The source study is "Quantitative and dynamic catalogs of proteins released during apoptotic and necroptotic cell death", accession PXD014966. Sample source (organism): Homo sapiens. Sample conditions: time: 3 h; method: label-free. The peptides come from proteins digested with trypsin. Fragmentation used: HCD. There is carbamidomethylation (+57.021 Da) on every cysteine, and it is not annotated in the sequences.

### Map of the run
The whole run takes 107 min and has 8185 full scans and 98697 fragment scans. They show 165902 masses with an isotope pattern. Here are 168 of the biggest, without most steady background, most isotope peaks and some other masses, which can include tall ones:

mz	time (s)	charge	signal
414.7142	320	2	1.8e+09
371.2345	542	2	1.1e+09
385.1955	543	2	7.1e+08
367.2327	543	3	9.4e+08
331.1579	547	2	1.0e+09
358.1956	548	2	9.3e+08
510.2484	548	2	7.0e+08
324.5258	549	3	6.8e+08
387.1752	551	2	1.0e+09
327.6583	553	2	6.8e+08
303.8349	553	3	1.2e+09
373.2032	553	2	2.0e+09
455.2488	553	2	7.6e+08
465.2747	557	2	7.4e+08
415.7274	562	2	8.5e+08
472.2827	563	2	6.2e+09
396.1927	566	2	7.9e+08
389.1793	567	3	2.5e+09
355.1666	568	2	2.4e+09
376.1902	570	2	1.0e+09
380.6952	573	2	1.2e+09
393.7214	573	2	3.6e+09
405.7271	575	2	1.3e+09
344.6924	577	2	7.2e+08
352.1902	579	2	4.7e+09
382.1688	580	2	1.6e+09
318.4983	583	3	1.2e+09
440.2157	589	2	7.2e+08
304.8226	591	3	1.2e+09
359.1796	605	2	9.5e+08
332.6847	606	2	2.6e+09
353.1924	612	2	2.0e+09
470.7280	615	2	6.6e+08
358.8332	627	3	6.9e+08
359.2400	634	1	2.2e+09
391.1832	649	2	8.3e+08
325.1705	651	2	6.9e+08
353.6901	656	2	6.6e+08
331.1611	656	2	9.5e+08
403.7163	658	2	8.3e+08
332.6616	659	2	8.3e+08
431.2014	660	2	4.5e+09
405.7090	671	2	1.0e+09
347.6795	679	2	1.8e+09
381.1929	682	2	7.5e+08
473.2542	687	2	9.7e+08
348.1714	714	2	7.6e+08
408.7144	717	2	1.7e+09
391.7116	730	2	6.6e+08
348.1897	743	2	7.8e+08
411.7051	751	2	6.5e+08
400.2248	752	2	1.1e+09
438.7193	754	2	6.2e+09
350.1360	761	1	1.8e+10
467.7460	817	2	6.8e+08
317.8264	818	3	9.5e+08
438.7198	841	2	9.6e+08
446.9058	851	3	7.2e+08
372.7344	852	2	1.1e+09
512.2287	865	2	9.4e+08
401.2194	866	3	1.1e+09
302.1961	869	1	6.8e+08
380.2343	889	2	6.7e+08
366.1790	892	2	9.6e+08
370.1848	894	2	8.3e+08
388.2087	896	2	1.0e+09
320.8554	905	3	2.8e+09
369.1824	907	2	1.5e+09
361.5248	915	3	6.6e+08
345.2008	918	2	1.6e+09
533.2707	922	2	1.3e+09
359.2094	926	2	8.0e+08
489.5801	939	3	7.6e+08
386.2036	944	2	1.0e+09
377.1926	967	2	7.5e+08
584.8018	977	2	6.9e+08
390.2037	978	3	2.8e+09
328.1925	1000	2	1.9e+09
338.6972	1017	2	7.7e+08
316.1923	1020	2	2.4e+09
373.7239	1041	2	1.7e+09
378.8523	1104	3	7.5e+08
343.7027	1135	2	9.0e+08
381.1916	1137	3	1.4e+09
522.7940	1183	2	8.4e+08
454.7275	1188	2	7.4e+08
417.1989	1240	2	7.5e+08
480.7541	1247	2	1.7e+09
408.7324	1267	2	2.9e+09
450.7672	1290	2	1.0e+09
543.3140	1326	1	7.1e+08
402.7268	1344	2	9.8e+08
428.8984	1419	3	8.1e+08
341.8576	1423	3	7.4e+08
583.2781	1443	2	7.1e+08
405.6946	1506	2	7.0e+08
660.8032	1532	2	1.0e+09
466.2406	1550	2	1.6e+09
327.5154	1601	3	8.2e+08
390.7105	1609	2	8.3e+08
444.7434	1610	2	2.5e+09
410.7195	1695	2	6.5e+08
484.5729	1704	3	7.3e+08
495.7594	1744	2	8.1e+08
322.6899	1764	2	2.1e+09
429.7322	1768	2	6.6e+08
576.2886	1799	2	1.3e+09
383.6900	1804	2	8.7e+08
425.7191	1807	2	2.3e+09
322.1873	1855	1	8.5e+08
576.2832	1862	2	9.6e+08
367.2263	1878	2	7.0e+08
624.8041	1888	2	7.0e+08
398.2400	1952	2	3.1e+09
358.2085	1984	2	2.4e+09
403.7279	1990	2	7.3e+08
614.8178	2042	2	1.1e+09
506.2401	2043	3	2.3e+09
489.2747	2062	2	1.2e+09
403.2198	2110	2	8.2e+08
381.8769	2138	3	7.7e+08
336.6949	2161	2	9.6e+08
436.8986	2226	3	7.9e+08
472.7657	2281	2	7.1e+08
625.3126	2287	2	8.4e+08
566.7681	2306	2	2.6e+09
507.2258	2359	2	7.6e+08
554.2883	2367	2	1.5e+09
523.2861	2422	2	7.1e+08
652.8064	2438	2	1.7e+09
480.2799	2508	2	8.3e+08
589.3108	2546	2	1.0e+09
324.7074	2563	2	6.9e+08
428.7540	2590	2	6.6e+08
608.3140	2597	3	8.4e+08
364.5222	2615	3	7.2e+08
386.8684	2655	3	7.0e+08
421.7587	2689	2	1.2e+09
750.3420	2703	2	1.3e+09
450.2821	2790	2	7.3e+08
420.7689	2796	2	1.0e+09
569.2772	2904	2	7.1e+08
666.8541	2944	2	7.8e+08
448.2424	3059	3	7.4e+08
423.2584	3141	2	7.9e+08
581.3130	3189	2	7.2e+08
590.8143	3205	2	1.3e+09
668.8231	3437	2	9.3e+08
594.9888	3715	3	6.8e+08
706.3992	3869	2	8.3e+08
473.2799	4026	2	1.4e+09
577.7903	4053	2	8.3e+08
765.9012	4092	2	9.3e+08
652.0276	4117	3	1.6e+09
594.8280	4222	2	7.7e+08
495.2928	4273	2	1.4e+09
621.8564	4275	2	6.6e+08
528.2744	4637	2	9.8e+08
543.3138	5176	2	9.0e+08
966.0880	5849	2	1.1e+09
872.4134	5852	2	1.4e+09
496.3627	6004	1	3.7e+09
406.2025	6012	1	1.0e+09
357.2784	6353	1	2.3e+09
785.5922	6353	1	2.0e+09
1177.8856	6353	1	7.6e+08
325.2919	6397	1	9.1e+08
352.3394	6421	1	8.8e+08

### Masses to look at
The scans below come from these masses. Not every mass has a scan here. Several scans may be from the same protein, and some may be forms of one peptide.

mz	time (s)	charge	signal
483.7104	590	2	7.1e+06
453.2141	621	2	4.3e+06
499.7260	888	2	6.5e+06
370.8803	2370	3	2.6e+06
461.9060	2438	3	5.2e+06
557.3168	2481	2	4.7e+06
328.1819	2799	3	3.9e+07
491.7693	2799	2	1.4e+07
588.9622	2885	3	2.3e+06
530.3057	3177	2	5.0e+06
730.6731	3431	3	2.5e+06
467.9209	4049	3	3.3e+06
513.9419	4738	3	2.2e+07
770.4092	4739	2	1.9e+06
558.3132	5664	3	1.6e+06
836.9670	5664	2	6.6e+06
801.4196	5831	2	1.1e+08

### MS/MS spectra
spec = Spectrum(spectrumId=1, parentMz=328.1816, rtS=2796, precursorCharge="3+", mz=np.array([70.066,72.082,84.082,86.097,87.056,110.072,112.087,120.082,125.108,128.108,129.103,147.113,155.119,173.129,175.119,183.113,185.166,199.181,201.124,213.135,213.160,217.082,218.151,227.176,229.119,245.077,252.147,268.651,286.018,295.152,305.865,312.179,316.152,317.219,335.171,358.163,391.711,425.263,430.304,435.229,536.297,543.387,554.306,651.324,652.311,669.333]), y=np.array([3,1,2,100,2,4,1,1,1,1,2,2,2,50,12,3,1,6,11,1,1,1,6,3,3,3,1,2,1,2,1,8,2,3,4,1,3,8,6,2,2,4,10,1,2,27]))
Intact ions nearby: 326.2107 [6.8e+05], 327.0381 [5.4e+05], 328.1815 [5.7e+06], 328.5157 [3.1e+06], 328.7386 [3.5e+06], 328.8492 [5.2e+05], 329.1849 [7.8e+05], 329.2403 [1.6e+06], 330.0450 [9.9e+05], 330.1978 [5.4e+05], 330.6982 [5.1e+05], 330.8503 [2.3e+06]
Leading candidate: LSLDELHR - near certain, 99%
Protein: Sodium/potassium-transporting ATPase subunit alpha-1 (ATP1A1, P05023)
Interpreted peaks: 86.097: immonium L/I; 173.129: a2; 669.333: y5; 175.119: y1; 201.124: b2; 554.306: y4; 425.263: y3; 312.179: y2; 110.072: immonium H; 335.171: y5^2+; 229.119: int LD; 245.077: int DE; 183.113: b2-H2O; 391.711: y6^2+; 316.152: int SLD; 268.651: y4-H2O^2+; 536.297: y4-H2O; 652.311: y5-NH3; 435.229: y7^2+; 295.152: y2-NH3; 112.087: immonium R-NH3; 217.082: int DE-CO; 213.135: y3^2+; 651.324: y5-H2O; 358.163: int LDE

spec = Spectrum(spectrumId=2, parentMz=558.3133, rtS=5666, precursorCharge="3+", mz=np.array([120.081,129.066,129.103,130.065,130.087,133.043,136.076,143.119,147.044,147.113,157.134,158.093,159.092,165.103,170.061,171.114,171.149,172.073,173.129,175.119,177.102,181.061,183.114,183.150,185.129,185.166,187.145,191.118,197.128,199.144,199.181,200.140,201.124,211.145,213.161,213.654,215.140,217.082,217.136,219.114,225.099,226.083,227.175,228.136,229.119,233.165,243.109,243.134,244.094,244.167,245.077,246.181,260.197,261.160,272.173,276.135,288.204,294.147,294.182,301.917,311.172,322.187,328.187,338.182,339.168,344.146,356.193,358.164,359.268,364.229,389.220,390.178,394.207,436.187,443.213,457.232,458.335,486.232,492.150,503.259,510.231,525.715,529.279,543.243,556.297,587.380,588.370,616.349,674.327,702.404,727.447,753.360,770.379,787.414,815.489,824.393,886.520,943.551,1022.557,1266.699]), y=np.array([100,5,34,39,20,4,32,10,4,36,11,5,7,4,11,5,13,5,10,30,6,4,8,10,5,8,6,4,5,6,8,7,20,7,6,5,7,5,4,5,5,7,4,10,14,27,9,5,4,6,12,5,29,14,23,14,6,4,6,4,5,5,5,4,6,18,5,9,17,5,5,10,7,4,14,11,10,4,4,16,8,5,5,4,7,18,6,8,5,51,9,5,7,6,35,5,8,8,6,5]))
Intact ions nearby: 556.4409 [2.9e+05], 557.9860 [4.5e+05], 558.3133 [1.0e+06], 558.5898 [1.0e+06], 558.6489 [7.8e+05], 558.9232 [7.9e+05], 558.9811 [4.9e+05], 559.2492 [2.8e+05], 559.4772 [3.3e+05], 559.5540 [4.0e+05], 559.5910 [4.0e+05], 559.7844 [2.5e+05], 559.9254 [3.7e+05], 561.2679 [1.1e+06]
Leading candidate: IFQNLNGALDEVVLK - near certain, 99%
Protein: Multifunctional procollagen lysine hydroxylase and glycosyltransferase LH3 (PLOD3, O60568)
Interpreted peaks: 120.081: immonium F; 702.404: y6; 147.113: y1; 815.489: y7; 129.103: y1-H2O; 260.197: y2; 233.165: a2; 130.087: y1-NH3; 344.146: int DEV; 587.380: y5; 359.268: y3; 503.259: b4; 261.160: b2; 443.213: int DEVV; 457.232: int LDEV; 390.178: int FQN; 458.335: y4; 243.109: int NGA; 358.164: int LDE; 616.349: b5; 943.551: y9; 886.520: y8; 770.379: b7-NH3; 787.414: b7; 389.220: b3; 356.193: int QNL; 328.187: int EVV; 1266.699: y12-H2O; 486.232: b4-NH3

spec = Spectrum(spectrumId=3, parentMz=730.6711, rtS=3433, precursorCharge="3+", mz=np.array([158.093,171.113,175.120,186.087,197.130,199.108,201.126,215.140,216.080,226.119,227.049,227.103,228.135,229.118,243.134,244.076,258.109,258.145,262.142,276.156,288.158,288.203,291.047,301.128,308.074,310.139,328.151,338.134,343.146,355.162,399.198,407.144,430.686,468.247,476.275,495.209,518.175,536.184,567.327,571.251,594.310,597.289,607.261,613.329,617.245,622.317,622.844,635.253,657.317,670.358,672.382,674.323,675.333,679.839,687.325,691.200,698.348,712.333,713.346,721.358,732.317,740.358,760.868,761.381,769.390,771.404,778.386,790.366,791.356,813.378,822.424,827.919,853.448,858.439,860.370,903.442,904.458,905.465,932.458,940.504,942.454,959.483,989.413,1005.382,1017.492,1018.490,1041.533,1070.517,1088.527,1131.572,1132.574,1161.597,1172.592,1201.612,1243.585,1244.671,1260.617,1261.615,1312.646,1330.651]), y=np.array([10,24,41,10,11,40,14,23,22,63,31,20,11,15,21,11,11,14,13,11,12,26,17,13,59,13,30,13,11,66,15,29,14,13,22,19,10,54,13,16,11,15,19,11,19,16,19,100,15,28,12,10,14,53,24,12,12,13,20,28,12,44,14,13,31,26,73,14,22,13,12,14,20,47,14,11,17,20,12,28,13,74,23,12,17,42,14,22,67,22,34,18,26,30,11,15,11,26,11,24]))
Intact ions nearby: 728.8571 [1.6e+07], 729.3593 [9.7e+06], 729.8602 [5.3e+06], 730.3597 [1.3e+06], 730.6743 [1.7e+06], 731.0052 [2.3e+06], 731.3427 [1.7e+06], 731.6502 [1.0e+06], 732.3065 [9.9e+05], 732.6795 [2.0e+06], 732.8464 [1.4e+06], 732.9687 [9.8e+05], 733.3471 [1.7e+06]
Leading candidate: CM(+15.99)VEVPQELETSTGHSLEK - near certain, 99%
Protein: Leucine-rich repeat flightless-interacting protein 1 (LRRFIP1, Q32MZ4)
Interpreted peaks: 635.253: b5; 959.483: y9; 778.386: y14^2+; 1088.527: y10; 355.162: int PQE; 308.074: b2; 536.184: b4; 858.439: y8; 769.390: y14-H2O^2+; 1201.612: y11; 407.144: b3; 670.358: y6; 721.358: y13-NH3^2+; 771.404: y7; 1330.651: y12; 989.413: b8; 1070.517: y10-H2O; 476.275: y4; 607.261: a5; 617.245: b5-H2O; 597.289: int PQELE; 657.317: y12-NH3^2+; 258.145: y2-H2O; 860.370: b7; 827.919: y15^2+; 942.454: y9-NH3; 468.247: int PQEL; 732.317: b6; 1312.646: y12-H2O; 613.329: y5; 276.156: y2; 244.076: b2-CH4SO; 343.146: b3-CH4SO; 518.175: b4-H2O

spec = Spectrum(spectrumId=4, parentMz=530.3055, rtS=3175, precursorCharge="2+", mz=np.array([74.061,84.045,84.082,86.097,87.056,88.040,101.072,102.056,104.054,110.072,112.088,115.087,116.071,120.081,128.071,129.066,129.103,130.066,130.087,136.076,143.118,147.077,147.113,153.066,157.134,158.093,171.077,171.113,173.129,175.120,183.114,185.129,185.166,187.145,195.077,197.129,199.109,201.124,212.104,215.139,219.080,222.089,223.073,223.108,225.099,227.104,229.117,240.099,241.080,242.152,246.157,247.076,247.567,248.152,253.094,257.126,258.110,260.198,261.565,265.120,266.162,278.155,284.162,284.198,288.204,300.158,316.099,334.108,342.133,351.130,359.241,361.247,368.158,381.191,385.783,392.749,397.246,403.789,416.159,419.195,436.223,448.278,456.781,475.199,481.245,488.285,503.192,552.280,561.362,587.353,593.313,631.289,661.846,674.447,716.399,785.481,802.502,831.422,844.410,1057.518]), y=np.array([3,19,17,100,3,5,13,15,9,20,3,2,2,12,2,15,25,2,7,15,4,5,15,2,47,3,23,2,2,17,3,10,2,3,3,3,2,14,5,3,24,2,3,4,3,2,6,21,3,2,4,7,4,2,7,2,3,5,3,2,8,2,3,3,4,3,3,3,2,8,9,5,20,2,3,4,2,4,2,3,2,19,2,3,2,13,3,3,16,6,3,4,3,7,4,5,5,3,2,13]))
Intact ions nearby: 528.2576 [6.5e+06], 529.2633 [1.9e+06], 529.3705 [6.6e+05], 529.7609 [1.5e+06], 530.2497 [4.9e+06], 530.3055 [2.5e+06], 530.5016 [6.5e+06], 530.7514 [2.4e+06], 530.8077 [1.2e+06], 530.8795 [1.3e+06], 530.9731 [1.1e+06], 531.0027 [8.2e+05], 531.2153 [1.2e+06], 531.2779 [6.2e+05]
Leading candidate: EQQLLSTLK - near certain, 99%
Protein: Chromosome-associated kinesin KIF4A (KIF4A, O95239)
Interpreted peaks: 86.097: immonium L/I; 129.103: y1-H2O; 240.099: b2-H2O; 368.158: b3-H2O; 448.278: y4; 84.045: immonium E-H2O; 84.082: immonium K-NH3; 561.362: y5; 147.113: y1; 102.056: a1; 101.072: immonium Q; 130.087: y1-NH3; 674.447: y6; 260.198: y2; 361.247: y3; 802.502: y7; 785.481: y7-NH3; 392.749: y7-H2O^2+; 74.061: immonium T; 241.080: b2-NH3; 258.110: b2; 481.245: b4-H2O; 456.781: y8-H2O^2+
Likely co-fragmented peptide: ALDMSYDHKPEDEVELAR (4+, m/z 530.25): 175.120: y1; 185.129: b2; 246.157: y2; 300.158: b3; 359.241: y3; 488.285: y4; 587.353: y5; 716.399: y6; 831.422: y7; 1057.518: y9

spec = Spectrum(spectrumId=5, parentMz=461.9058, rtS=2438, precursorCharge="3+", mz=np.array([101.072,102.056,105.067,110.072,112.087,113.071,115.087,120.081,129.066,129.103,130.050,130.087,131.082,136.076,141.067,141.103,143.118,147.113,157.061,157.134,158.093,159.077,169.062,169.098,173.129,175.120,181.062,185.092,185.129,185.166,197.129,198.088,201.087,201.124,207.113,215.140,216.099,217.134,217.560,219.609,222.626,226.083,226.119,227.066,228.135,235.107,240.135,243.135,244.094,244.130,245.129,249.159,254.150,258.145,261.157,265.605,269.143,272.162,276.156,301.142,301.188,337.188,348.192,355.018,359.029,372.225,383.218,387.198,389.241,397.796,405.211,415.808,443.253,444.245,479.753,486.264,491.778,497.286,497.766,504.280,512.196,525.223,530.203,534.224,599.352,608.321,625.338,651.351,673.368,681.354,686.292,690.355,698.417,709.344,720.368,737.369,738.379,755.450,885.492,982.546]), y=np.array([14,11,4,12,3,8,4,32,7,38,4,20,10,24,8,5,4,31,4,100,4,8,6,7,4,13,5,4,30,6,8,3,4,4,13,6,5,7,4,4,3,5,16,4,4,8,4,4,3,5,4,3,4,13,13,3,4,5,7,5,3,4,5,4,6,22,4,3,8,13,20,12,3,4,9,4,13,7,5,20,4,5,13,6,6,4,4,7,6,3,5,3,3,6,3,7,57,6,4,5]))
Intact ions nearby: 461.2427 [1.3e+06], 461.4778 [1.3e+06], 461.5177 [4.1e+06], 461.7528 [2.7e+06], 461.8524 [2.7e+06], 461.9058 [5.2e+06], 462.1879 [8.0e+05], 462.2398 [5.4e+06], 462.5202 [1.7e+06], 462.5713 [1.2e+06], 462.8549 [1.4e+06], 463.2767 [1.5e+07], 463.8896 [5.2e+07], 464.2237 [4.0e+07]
Leading candidate: ASQDPFLQHVNK - very likely, 90%
Protein: U3 small nucleolar RNA-associated protein 25 homolog (UTP25, Q68CQ4)
Interpreted peaks: 129.103: y1-H2O; 120.081: immonium F; 147.113: y1; 130.087: y1-NH3; 101.072: immonium Q; 261.157: y2; 491.778: y8^2+; 110.072: immonium H; 131.082: y2^2+; 141.067: b2-H2O; 159.077: b2; 497.286: y4; 244.130: y2-NH3; 982.546: y8; 625.338: y5; 608.321: y5-NH3; 885.492: y7; 443.253: y7^2+
Likely co-fragmented peptide: AISFVGSNK (2+, m/z 461.75): 185.129: b2; 272.162: b3; 405.211: y4; 504.280: y5; 651.351: y6; 738.379: y7

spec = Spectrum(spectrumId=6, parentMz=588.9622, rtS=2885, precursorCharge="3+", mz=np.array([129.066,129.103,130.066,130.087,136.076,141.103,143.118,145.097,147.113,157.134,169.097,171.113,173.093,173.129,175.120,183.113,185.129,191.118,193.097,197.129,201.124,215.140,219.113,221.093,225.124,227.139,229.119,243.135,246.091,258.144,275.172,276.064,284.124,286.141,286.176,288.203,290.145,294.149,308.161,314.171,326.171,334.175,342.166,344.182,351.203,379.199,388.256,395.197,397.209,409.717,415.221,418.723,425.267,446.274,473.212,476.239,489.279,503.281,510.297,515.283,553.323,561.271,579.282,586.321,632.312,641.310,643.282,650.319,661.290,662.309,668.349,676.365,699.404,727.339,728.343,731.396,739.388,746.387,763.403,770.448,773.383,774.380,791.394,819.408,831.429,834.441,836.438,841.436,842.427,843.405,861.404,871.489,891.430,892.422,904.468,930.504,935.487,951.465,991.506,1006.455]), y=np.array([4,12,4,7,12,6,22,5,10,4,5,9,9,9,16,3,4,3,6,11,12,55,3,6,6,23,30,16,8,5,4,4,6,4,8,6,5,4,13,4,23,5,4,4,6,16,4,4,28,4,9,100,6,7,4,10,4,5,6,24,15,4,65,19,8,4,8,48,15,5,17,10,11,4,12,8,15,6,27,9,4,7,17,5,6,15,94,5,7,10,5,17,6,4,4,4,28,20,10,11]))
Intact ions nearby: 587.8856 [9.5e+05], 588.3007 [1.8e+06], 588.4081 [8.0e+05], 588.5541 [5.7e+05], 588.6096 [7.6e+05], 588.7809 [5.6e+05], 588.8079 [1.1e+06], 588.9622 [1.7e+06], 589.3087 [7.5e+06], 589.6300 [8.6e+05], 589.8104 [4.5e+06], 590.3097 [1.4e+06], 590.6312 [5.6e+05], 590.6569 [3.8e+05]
Leading candidate: RGSGDTSISIDTEASIR - very likely, 90%
Protein: Leucine-rich repeat flightless-interacting protein 1 (LRRFIP1, Q32MZ4)
Interpreted peaks: 791.394: y7; 175.120: y1; 661.290: b7; 843.405: b9-H2O; 676.365: y6; 991.506: y9; 643.282: b7-H2O; 446.274: y4; 774.380: b8; 746.387: a8; 288.203: y2; 861.404: b9; 904.468: y8; 773.383: y7-H2O; 473.212: b5
Likely co-fragmented peptide: EITALAPSTM(+15.99)K (2+, m/z 589.31): 147.113: y1; 243.135: b2; 294.149: y2; 344.182: b3; 395.197: y3; 415.221: b4; 579.282: y5; 650.319: y6; 763.403: y7; 834.441: y8; 935.487: y9

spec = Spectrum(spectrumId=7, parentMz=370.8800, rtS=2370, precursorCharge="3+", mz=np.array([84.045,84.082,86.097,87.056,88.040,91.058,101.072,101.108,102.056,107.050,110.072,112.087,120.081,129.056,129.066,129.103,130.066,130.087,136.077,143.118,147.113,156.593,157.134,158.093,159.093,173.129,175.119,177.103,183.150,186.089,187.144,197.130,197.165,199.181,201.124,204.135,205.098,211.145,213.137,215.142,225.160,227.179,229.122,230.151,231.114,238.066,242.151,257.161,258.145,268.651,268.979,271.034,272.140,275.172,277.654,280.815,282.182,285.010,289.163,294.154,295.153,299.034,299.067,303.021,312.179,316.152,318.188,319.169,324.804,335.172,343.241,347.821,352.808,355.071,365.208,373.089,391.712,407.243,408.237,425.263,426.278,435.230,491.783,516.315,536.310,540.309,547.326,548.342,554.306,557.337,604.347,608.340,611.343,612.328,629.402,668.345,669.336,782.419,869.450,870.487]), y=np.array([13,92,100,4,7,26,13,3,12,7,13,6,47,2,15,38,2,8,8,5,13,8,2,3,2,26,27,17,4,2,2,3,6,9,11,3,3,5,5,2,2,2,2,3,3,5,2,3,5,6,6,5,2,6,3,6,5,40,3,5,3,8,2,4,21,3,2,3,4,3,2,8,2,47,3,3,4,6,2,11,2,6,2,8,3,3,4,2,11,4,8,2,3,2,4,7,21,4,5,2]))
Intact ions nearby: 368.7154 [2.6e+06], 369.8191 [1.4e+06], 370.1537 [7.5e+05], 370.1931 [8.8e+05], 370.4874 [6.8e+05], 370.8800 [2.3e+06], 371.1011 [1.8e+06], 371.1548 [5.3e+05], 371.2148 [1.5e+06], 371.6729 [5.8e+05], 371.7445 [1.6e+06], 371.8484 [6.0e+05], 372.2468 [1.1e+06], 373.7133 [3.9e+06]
Relative to scan 1, this peptide measures about 128.10 Da heavier. Recurring here: that scan's y2, y3, y3^2+, y4, y5, y5^2+, y6^2+ and y7^2+.
Leading candidate: KLSLDELHR - near certain, 99%
Protein: Sodium/potassium-transporting ATPase subunit alpha-1 (ATP1A1, P05023)
Interpreted peaks: 86.097: immonium L/I; 84.082: immonium K-NH3; 175.119: y1; 312.179: y2; 669.336: y5; 84.045: immonium E-H2O; 110.072: immonium H; 102.056: immonium E; 425.263: y3; 554.306: y4; 156.593: y2^2+; 88.040: immonium D; 112.087: immonium R-NH3; 435.230: y7^2+; 268.651: y4-H2O^2+; 213.137: y3^2+; 869.450: y7; 782.419: y6; 557.337: b5; 391.712: y6^2+; 335.172: y5^2+; 101.108: a1; 295.153: y2-NH3; 365.208: precursor-NH3^3+; 158.093: y1-NH3; 540.309: b5-NH3; 277.654: y4^2+; 316.152: int SLD; 408.237: y3-NH3; 225.160: b2-NH3

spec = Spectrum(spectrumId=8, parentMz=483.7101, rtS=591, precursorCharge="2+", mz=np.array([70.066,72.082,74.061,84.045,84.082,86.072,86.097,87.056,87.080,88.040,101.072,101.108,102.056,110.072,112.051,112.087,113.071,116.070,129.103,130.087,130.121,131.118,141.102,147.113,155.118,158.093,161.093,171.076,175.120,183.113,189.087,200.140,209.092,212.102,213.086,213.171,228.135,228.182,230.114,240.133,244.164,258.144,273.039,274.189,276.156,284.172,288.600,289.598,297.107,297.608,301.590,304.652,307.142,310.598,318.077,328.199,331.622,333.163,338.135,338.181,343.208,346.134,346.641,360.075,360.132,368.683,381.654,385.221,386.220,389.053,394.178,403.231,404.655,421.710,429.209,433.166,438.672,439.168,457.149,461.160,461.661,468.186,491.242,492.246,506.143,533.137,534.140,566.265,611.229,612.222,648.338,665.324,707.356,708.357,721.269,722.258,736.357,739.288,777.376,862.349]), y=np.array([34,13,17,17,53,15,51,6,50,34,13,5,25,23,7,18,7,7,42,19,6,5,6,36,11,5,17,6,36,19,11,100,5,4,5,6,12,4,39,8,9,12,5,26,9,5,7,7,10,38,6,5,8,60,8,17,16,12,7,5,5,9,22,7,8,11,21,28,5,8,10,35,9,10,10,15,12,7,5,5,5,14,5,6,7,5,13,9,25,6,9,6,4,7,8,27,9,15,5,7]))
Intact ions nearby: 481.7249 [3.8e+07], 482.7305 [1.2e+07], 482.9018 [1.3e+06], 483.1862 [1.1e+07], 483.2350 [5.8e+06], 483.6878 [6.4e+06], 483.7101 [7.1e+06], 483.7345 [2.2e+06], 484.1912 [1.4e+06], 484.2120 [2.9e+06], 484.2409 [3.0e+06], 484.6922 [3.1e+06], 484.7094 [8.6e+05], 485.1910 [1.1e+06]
Leading candidate: NIQGCSCK - near certain, 98%
Protein: Chromosome-associated kinesin KIF4A (KIF4A, O95239) (or a close relative)
Interpreted peaks: 200.140: a2; 84.082: immonium K-NH3; 86.097: immonium L/I; 129.103: y1-H2O; 297.608: y5-NH3^2+; 147.113: y1; 722.258: y6-NH3; 611.229: y5; 130.087: y1-NH3; 328.199: a3; 84.045: immonium Q-NH3; 739.288: y6; 101.072: immonium Q; 228.135: b2; 394.178: y3; 307.142: y2; 87.056: a1; 338.181: b3-H2O; 101.108: immonium K

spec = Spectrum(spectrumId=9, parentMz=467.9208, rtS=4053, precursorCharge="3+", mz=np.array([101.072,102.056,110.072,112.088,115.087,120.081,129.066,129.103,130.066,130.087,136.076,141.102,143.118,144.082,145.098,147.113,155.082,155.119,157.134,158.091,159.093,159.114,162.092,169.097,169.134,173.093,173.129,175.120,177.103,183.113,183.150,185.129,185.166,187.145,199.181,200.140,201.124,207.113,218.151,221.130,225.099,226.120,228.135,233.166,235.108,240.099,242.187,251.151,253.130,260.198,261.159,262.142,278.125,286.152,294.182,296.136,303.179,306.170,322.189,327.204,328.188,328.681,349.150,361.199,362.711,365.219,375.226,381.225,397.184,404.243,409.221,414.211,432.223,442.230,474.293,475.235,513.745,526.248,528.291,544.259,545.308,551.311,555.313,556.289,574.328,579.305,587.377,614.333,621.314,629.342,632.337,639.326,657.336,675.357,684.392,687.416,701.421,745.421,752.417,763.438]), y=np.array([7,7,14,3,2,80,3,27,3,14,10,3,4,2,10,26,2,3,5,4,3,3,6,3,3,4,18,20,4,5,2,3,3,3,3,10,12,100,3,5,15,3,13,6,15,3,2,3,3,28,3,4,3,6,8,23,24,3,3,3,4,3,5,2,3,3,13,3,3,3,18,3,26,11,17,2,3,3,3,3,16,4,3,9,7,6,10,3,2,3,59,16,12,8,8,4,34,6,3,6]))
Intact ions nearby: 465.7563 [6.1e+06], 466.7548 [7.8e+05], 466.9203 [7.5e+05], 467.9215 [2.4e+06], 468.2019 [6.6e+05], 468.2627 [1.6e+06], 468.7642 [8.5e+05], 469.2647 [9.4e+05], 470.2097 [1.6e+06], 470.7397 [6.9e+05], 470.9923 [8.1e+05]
Leading candidate: SHAIFTISLEQR - toss-up, 50%; SHAIFTISIEQR - toss-up, 50%
Protein: Chromosome-associated kinesin KIF4A (KIF4A, O95239) (or a close relative)
Interpreted peaks for the leading candidate: 120.081: immonium F; 632.337: y5; 432.223: y3; 303.179: y2; 296.136: b3; 175.120: y1; 409.221: b4; 639.326: b6-H2O; 545.308: y4; 225.099: b2; 110.072: immonium H; 657.336: b6; 556.289: b5; 102.056: immonium E; 101.072: immonium Q; 286.152: y2-NH3; 745.421: y6; 158.091: y1-NH3; 414.211: y3-H2O; 278.125: b3-H2O; 381.225: a4; 528.291: a5; 322.189: int HAI; 112.088: immonium R-NH3; 629.342: a6; 752.417: b7-H2O

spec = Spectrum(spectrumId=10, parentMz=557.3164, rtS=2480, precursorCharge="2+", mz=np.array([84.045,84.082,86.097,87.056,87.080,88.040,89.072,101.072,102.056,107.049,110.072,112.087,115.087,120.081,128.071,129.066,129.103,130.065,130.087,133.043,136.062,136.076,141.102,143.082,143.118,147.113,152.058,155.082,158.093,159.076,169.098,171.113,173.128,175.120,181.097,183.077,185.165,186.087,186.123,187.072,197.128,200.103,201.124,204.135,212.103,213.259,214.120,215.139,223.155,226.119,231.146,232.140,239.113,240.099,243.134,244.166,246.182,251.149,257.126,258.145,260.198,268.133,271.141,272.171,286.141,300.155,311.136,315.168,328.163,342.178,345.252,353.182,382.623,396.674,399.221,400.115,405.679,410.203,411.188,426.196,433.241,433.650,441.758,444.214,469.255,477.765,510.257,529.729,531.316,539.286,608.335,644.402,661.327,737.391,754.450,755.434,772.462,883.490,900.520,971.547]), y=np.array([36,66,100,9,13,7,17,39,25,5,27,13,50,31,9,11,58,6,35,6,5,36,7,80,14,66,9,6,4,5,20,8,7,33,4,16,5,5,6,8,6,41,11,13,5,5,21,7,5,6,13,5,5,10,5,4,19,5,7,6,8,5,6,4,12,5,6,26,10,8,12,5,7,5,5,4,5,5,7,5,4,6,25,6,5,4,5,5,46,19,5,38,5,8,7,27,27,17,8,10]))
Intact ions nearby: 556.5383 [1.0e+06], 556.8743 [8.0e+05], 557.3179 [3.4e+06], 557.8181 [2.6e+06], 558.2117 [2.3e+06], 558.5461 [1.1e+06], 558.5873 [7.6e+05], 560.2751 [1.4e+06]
Leading candidate: AAAQQLGEVVK - near certain, 99%
Protein: TATA-binding protein-associated factor 172 (BTAF1, O14981)
Interpreted peaks: 86.097: immonium L/I; 143.082: b2; 84.082: immonium K-NH3; 147.113: y1; 129.103: y1-H2O; 115.087: a2; 531.316: y5; 101.072: immonium Q; 644.402: y6; 84.045: immonium E-H2O; 130.087: y1-NH3; 772.462: y7; 755.434: y7-NH3; 441.758: y8-H2O^2+; 102.056: immonium E; 214.120: b3; 246.182: y2; 883.490: y8-NH3; 345.252: y3; 286.141: int GEV; 328.163: int AQQ; 971.547: y9; 900.520: y8; 342.178: b4; 754.450: y7-H2O; 271.141: int AAQ; 186.123: a3; 300.155: int LGE; 477.765: y9-NH3^2+

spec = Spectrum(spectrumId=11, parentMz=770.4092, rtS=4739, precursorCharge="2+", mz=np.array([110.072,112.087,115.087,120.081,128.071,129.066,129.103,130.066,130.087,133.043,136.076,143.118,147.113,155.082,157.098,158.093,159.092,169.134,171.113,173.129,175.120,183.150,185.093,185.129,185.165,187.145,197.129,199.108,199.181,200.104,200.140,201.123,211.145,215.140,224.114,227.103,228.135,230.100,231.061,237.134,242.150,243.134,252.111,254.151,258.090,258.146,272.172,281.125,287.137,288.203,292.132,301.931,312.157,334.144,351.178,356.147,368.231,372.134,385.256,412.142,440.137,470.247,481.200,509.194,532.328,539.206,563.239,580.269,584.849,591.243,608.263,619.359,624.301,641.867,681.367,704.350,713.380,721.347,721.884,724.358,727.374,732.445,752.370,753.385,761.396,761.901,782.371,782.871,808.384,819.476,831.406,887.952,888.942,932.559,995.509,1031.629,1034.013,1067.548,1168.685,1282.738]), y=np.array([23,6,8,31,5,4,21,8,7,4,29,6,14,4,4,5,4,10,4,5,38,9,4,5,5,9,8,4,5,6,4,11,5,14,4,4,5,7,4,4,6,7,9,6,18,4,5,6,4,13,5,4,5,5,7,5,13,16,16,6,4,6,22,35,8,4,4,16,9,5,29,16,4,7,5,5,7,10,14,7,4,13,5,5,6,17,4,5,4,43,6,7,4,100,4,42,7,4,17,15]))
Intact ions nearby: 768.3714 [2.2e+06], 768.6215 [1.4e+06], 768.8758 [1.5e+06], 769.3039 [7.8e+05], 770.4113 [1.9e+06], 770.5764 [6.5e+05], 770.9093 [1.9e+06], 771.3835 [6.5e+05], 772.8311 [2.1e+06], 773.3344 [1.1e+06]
Leading candidate: PCNHVLSLSFPIR - near certain, 99%
Protein: Glutamate dehydrogenase 1, mitochondrial (GLUD1, P00367) (or a close relative)
Interpreted peaks: 932.559: y8; 819.476: y7; 1031.629: y9; 175.120: y1; 509.194: b4; 120.081: immonium F; 608.263: b5; 110.072: immonium H; 481.200: a4; 258.090: b2; 1168.685: y10; 761.901: precursor-NH3^2+; 385.256: y3; 619.359: y5; 372.134: b3; 580.269: a5; 1282.738: y11; 721.884: y12^2+; 732.445: y6; 368.231: y3-NH3; 288.203: y2; 201.123: int LS; 721.347: b6; 252.111: int NH; 584.849: y10^2+; 183.150: int PI-CO; 532.328: y4; 230.100: a2; 641.867: y11^2+; 713.380: y12-NH3^2+; 351.178: int NHV; 112.087: immonium R-NH3; 412.142: int CNH; 211.145: int PI; 591.243: b5-NH3; 173.129: int LS-CO; 158.093: y1-NH3; 808.384: b7; 237.134: int HV; 224.114: int NH-CO; 133.043: immonium C(cam)

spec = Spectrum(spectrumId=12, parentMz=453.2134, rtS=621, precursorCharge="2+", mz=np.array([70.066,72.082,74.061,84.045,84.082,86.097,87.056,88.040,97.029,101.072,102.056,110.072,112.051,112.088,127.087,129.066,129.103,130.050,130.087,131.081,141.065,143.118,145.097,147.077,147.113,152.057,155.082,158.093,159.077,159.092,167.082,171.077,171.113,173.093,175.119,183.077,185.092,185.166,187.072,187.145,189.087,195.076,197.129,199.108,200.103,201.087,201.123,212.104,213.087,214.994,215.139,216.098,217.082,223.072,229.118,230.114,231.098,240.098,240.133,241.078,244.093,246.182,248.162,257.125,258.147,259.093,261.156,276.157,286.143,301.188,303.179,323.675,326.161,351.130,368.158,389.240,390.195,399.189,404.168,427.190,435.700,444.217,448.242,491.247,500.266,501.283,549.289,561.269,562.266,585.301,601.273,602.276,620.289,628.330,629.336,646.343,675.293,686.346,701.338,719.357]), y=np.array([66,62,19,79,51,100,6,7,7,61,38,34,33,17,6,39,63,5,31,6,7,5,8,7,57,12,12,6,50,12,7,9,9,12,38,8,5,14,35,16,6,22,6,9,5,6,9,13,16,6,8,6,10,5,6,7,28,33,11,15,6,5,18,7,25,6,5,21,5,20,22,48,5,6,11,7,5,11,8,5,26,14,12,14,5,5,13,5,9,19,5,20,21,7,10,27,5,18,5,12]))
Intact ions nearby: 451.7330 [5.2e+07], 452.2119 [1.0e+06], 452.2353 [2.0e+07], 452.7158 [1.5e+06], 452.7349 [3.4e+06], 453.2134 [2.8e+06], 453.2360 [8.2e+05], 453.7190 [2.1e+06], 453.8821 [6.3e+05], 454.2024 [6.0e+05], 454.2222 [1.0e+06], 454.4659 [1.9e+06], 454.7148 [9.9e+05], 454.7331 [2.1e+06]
Leading candidate: DAVETNEK - near certain, 99%
Protein: TATA-binding protein-associated factor 172 (BTAF1, O14981)
Interpreted peaks: 84.045: immonium E-H2O; 129.103: y1-H2O; 72.082: immonium V; 147.113: y1; 84.082: immonium K-NH3; 159.077: a2; 102.056: immonium E; 187.072: b2; 130.087: y1-NH3; 258.147: a3; 620.289: y5; 276.157: y2; 602.276: y5-H2O; 74.061: immonium T; 491.247: y4; 719.357: y6; 88.040: a1; 87.056: immonium N; 390.195: y3; 286.143: b3

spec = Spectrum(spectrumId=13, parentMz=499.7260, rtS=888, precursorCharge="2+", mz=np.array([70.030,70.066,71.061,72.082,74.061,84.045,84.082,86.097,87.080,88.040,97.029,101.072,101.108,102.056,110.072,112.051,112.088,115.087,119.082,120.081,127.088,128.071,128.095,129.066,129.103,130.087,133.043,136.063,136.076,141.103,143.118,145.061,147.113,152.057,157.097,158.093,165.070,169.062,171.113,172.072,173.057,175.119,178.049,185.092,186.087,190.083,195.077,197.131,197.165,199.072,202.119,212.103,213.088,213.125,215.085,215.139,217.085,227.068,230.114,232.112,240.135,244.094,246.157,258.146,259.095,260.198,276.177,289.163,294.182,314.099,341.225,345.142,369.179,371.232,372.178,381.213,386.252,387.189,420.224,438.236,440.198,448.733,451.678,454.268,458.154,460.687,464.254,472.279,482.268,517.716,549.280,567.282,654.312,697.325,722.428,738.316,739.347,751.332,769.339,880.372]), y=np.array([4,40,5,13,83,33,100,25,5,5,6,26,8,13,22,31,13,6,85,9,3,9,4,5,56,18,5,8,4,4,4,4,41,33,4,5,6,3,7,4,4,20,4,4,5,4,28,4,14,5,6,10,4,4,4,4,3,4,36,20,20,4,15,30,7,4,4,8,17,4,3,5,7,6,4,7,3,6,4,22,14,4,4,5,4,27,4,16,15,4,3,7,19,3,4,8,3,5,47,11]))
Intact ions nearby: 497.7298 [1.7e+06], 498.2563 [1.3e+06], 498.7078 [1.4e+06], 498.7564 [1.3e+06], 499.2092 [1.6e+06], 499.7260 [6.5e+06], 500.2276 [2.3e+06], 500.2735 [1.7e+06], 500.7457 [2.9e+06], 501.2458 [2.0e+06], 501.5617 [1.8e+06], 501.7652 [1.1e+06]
Leading candidate: TQDSEGSFK - near certain, 99%
Protein: Chromosome-associated kinesin KIF4A (KIF4A, O95239) (or a close relative)
Interpreted peaks: 84.082: immonium K-NH3; 74.061: a1; 129.103: y1-H2O; 769.339: y7; 147.113: y1; 230.114: b2; 84.045: immonium E-H2O; 101.072: immonium Q; 438.236: y4; 654.312: y6; 130.087: y1-NH3; 294.182: y2; 440.198: y8-H2O^2+; 102.056: immonium E; 880.372: y8-NH3; 212.103: b2-H2O; 120.081: immonium F; 101.108: immonium K; 567.282: y5; 381.213: y3; 202.119: a2; 345.142: b3; 88.040: immonium D; 751.332: y7-H2O; 213.088: b2-NH3; 420.224: y4-H2O

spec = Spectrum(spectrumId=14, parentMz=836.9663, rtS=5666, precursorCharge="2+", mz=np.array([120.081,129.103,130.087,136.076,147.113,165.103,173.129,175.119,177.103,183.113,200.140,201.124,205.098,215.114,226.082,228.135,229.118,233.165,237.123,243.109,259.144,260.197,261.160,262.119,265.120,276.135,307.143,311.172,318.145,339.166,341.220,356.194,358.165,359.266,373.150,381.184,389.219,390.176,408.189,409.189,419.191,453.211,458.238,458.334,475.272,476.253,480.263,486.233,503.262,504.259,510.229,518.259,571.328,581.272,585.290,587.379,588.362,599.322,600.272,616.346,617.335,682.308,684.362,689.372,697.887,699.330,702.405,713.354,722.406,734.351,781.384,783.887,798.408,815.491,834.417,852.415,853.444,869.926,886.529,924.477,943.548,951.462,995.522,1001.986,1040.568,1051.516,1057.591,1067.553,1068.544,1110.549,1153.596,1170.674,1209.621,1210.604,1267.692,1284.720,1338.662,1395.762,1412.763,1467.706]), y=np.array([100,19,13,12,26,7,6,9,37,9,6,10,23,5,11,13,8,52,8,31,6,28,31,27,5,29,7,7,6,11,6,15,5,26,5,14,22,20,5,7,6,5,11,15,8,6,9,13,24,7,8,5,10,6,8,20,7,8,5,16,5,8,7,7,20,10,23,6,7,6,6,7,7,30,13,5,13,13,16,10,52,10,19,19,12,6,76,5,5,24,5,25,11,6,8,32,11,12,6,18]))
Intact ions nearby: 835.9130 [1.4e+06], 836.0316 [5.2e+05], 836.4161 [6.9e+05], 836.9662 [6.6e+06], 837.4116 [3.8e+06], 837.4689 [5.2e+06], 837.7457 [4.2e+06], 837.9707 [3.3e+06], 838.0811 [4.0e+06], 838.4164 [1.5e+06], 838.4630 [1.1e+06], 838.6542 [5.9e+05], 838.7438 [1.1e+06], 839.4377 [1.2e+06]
Same neutral mass as scan 2, at another charge and at about the same time. The peaks in common include scan 2's y2, y3, y4, y5, y6, y7, y8 and y9.
Leading candidate: IFQNLNGALDEVVLK - near certain, 99%
Protein: Multifunctional procollagen lysine hydroxylase and glycosyltransferase LH3 (PLOD3, O60568)
Interpreted peaks: 120.081: immonium F; 1057.591: y10; 943.548: y9; 233.165: a2; 1284.720: y12; 261.160: b2; 243.109: int QN; 815.491: y7; 276.135: int FQ; 260.197: y2; 147.113: y1; 359.266: y3; 1170.674: y11; 503.262: b4; 702.405: y6; 389.219: b3; 697.887: y13-H2O^2+; 390.176: int FQN; 587.379: y5; 129.103: y1-H2O; 616.346: b5; 886.529: y8; 458.334: y4; 356.194: int QNL; 130.087: y1-NH3; 228.135: int NL; 486.233: b4-NH3; 1040.568: y10-NH3; 1395.762: y13-NH3; 201.124: int LD-CO; 1267.692: y12-NH3; 599.322: b5-NH3; 229.118: int LD; 200.140: int NL-CO; 1068.544: b10-H2O; 358.165: int LDE; 215.114: int QN-CO
Likely co-fragmented peptide: GFGFVTYATVEEVDAAMNARPHK (3+, m/z 837.41): 205.098: b2; 262.119: b3; 409.189: b4; 722.406: y6; 853.444: y7; 995.522: y9; 1110.549: y10; 1209.621: y11; 1338.662: y12; 1467.706: y13

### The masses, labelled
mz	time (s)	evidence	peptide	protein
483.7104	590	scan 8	NIQGCSCK	KIF4A (or a close relative)
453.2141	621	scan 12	DAVETNEK	BTAF1
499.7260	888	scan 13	TQDSEGSFK	KIF4A (or a close relative)
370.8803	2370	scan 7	KLSLDELHR	ATP1A1
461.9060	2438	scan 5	ASQDPFLQHVNK	UTP25
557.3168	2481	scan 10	AAAQQLGEVVK	BTAF1
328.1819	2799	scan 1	LSLDELHR	ATP1A1
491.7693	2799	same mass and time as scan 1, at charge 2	LSLDELHR	ATP1A1
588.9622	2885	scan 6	RGSGDTSISIDTEASIR	LRRFIP1
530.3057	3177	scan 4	EQQLLSTLK	KIF4A
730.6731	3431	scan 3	CM(+15.99)VEVPQELETSTGHSLEK	LRRFIP1
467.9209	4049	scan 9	SHAIFTISLEQR (I or L uncertain)	KIF4A (or a close relative)
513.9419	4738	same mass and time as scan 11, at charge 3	PCNHVLSLSFPIR	GLUD1 (or a close relative)
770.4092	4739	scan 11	PCNHVLSLSFPIR	GLUD1 (or a close relative)
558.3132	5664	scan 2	IFQNLNGALDEVVLK	PLOD3
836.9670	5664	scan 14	IFQNLNGALDEVVLK	PLOD3
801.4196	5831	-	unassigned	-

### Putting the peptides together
- Scans 1 and 7: 2 peptides of Sodium/potassium-transporting ATPase subunit alpha-1 (ATP1A1, P05023). These scans cover residues 45-53 of its 1023 residues.
- Scans 3 and 6: 2 peptides of Leucine-rich repeat flightless-interacting protein 1 (LRRFIP1, Q32MZ4). These scans cover residues 118-134 and 456-474 of its 808 residues.
- Scans 4, 8, 9 and 13: 4 peptides of Chromosome-associated kinesin KIF4A (KIF4A, O95239). These scans cover residues 212-223, 956-964, 1082-1089 and 1133-1141 of its 1232 residues. 3 of the peptides could also come from a close relative.
- Scans 10 and 12: 2 peptides of TATA-binding protein-associated factor 172 (BTAF1, O14981). These scans cover residues 24-34 and 226-233 of its 1849 residues.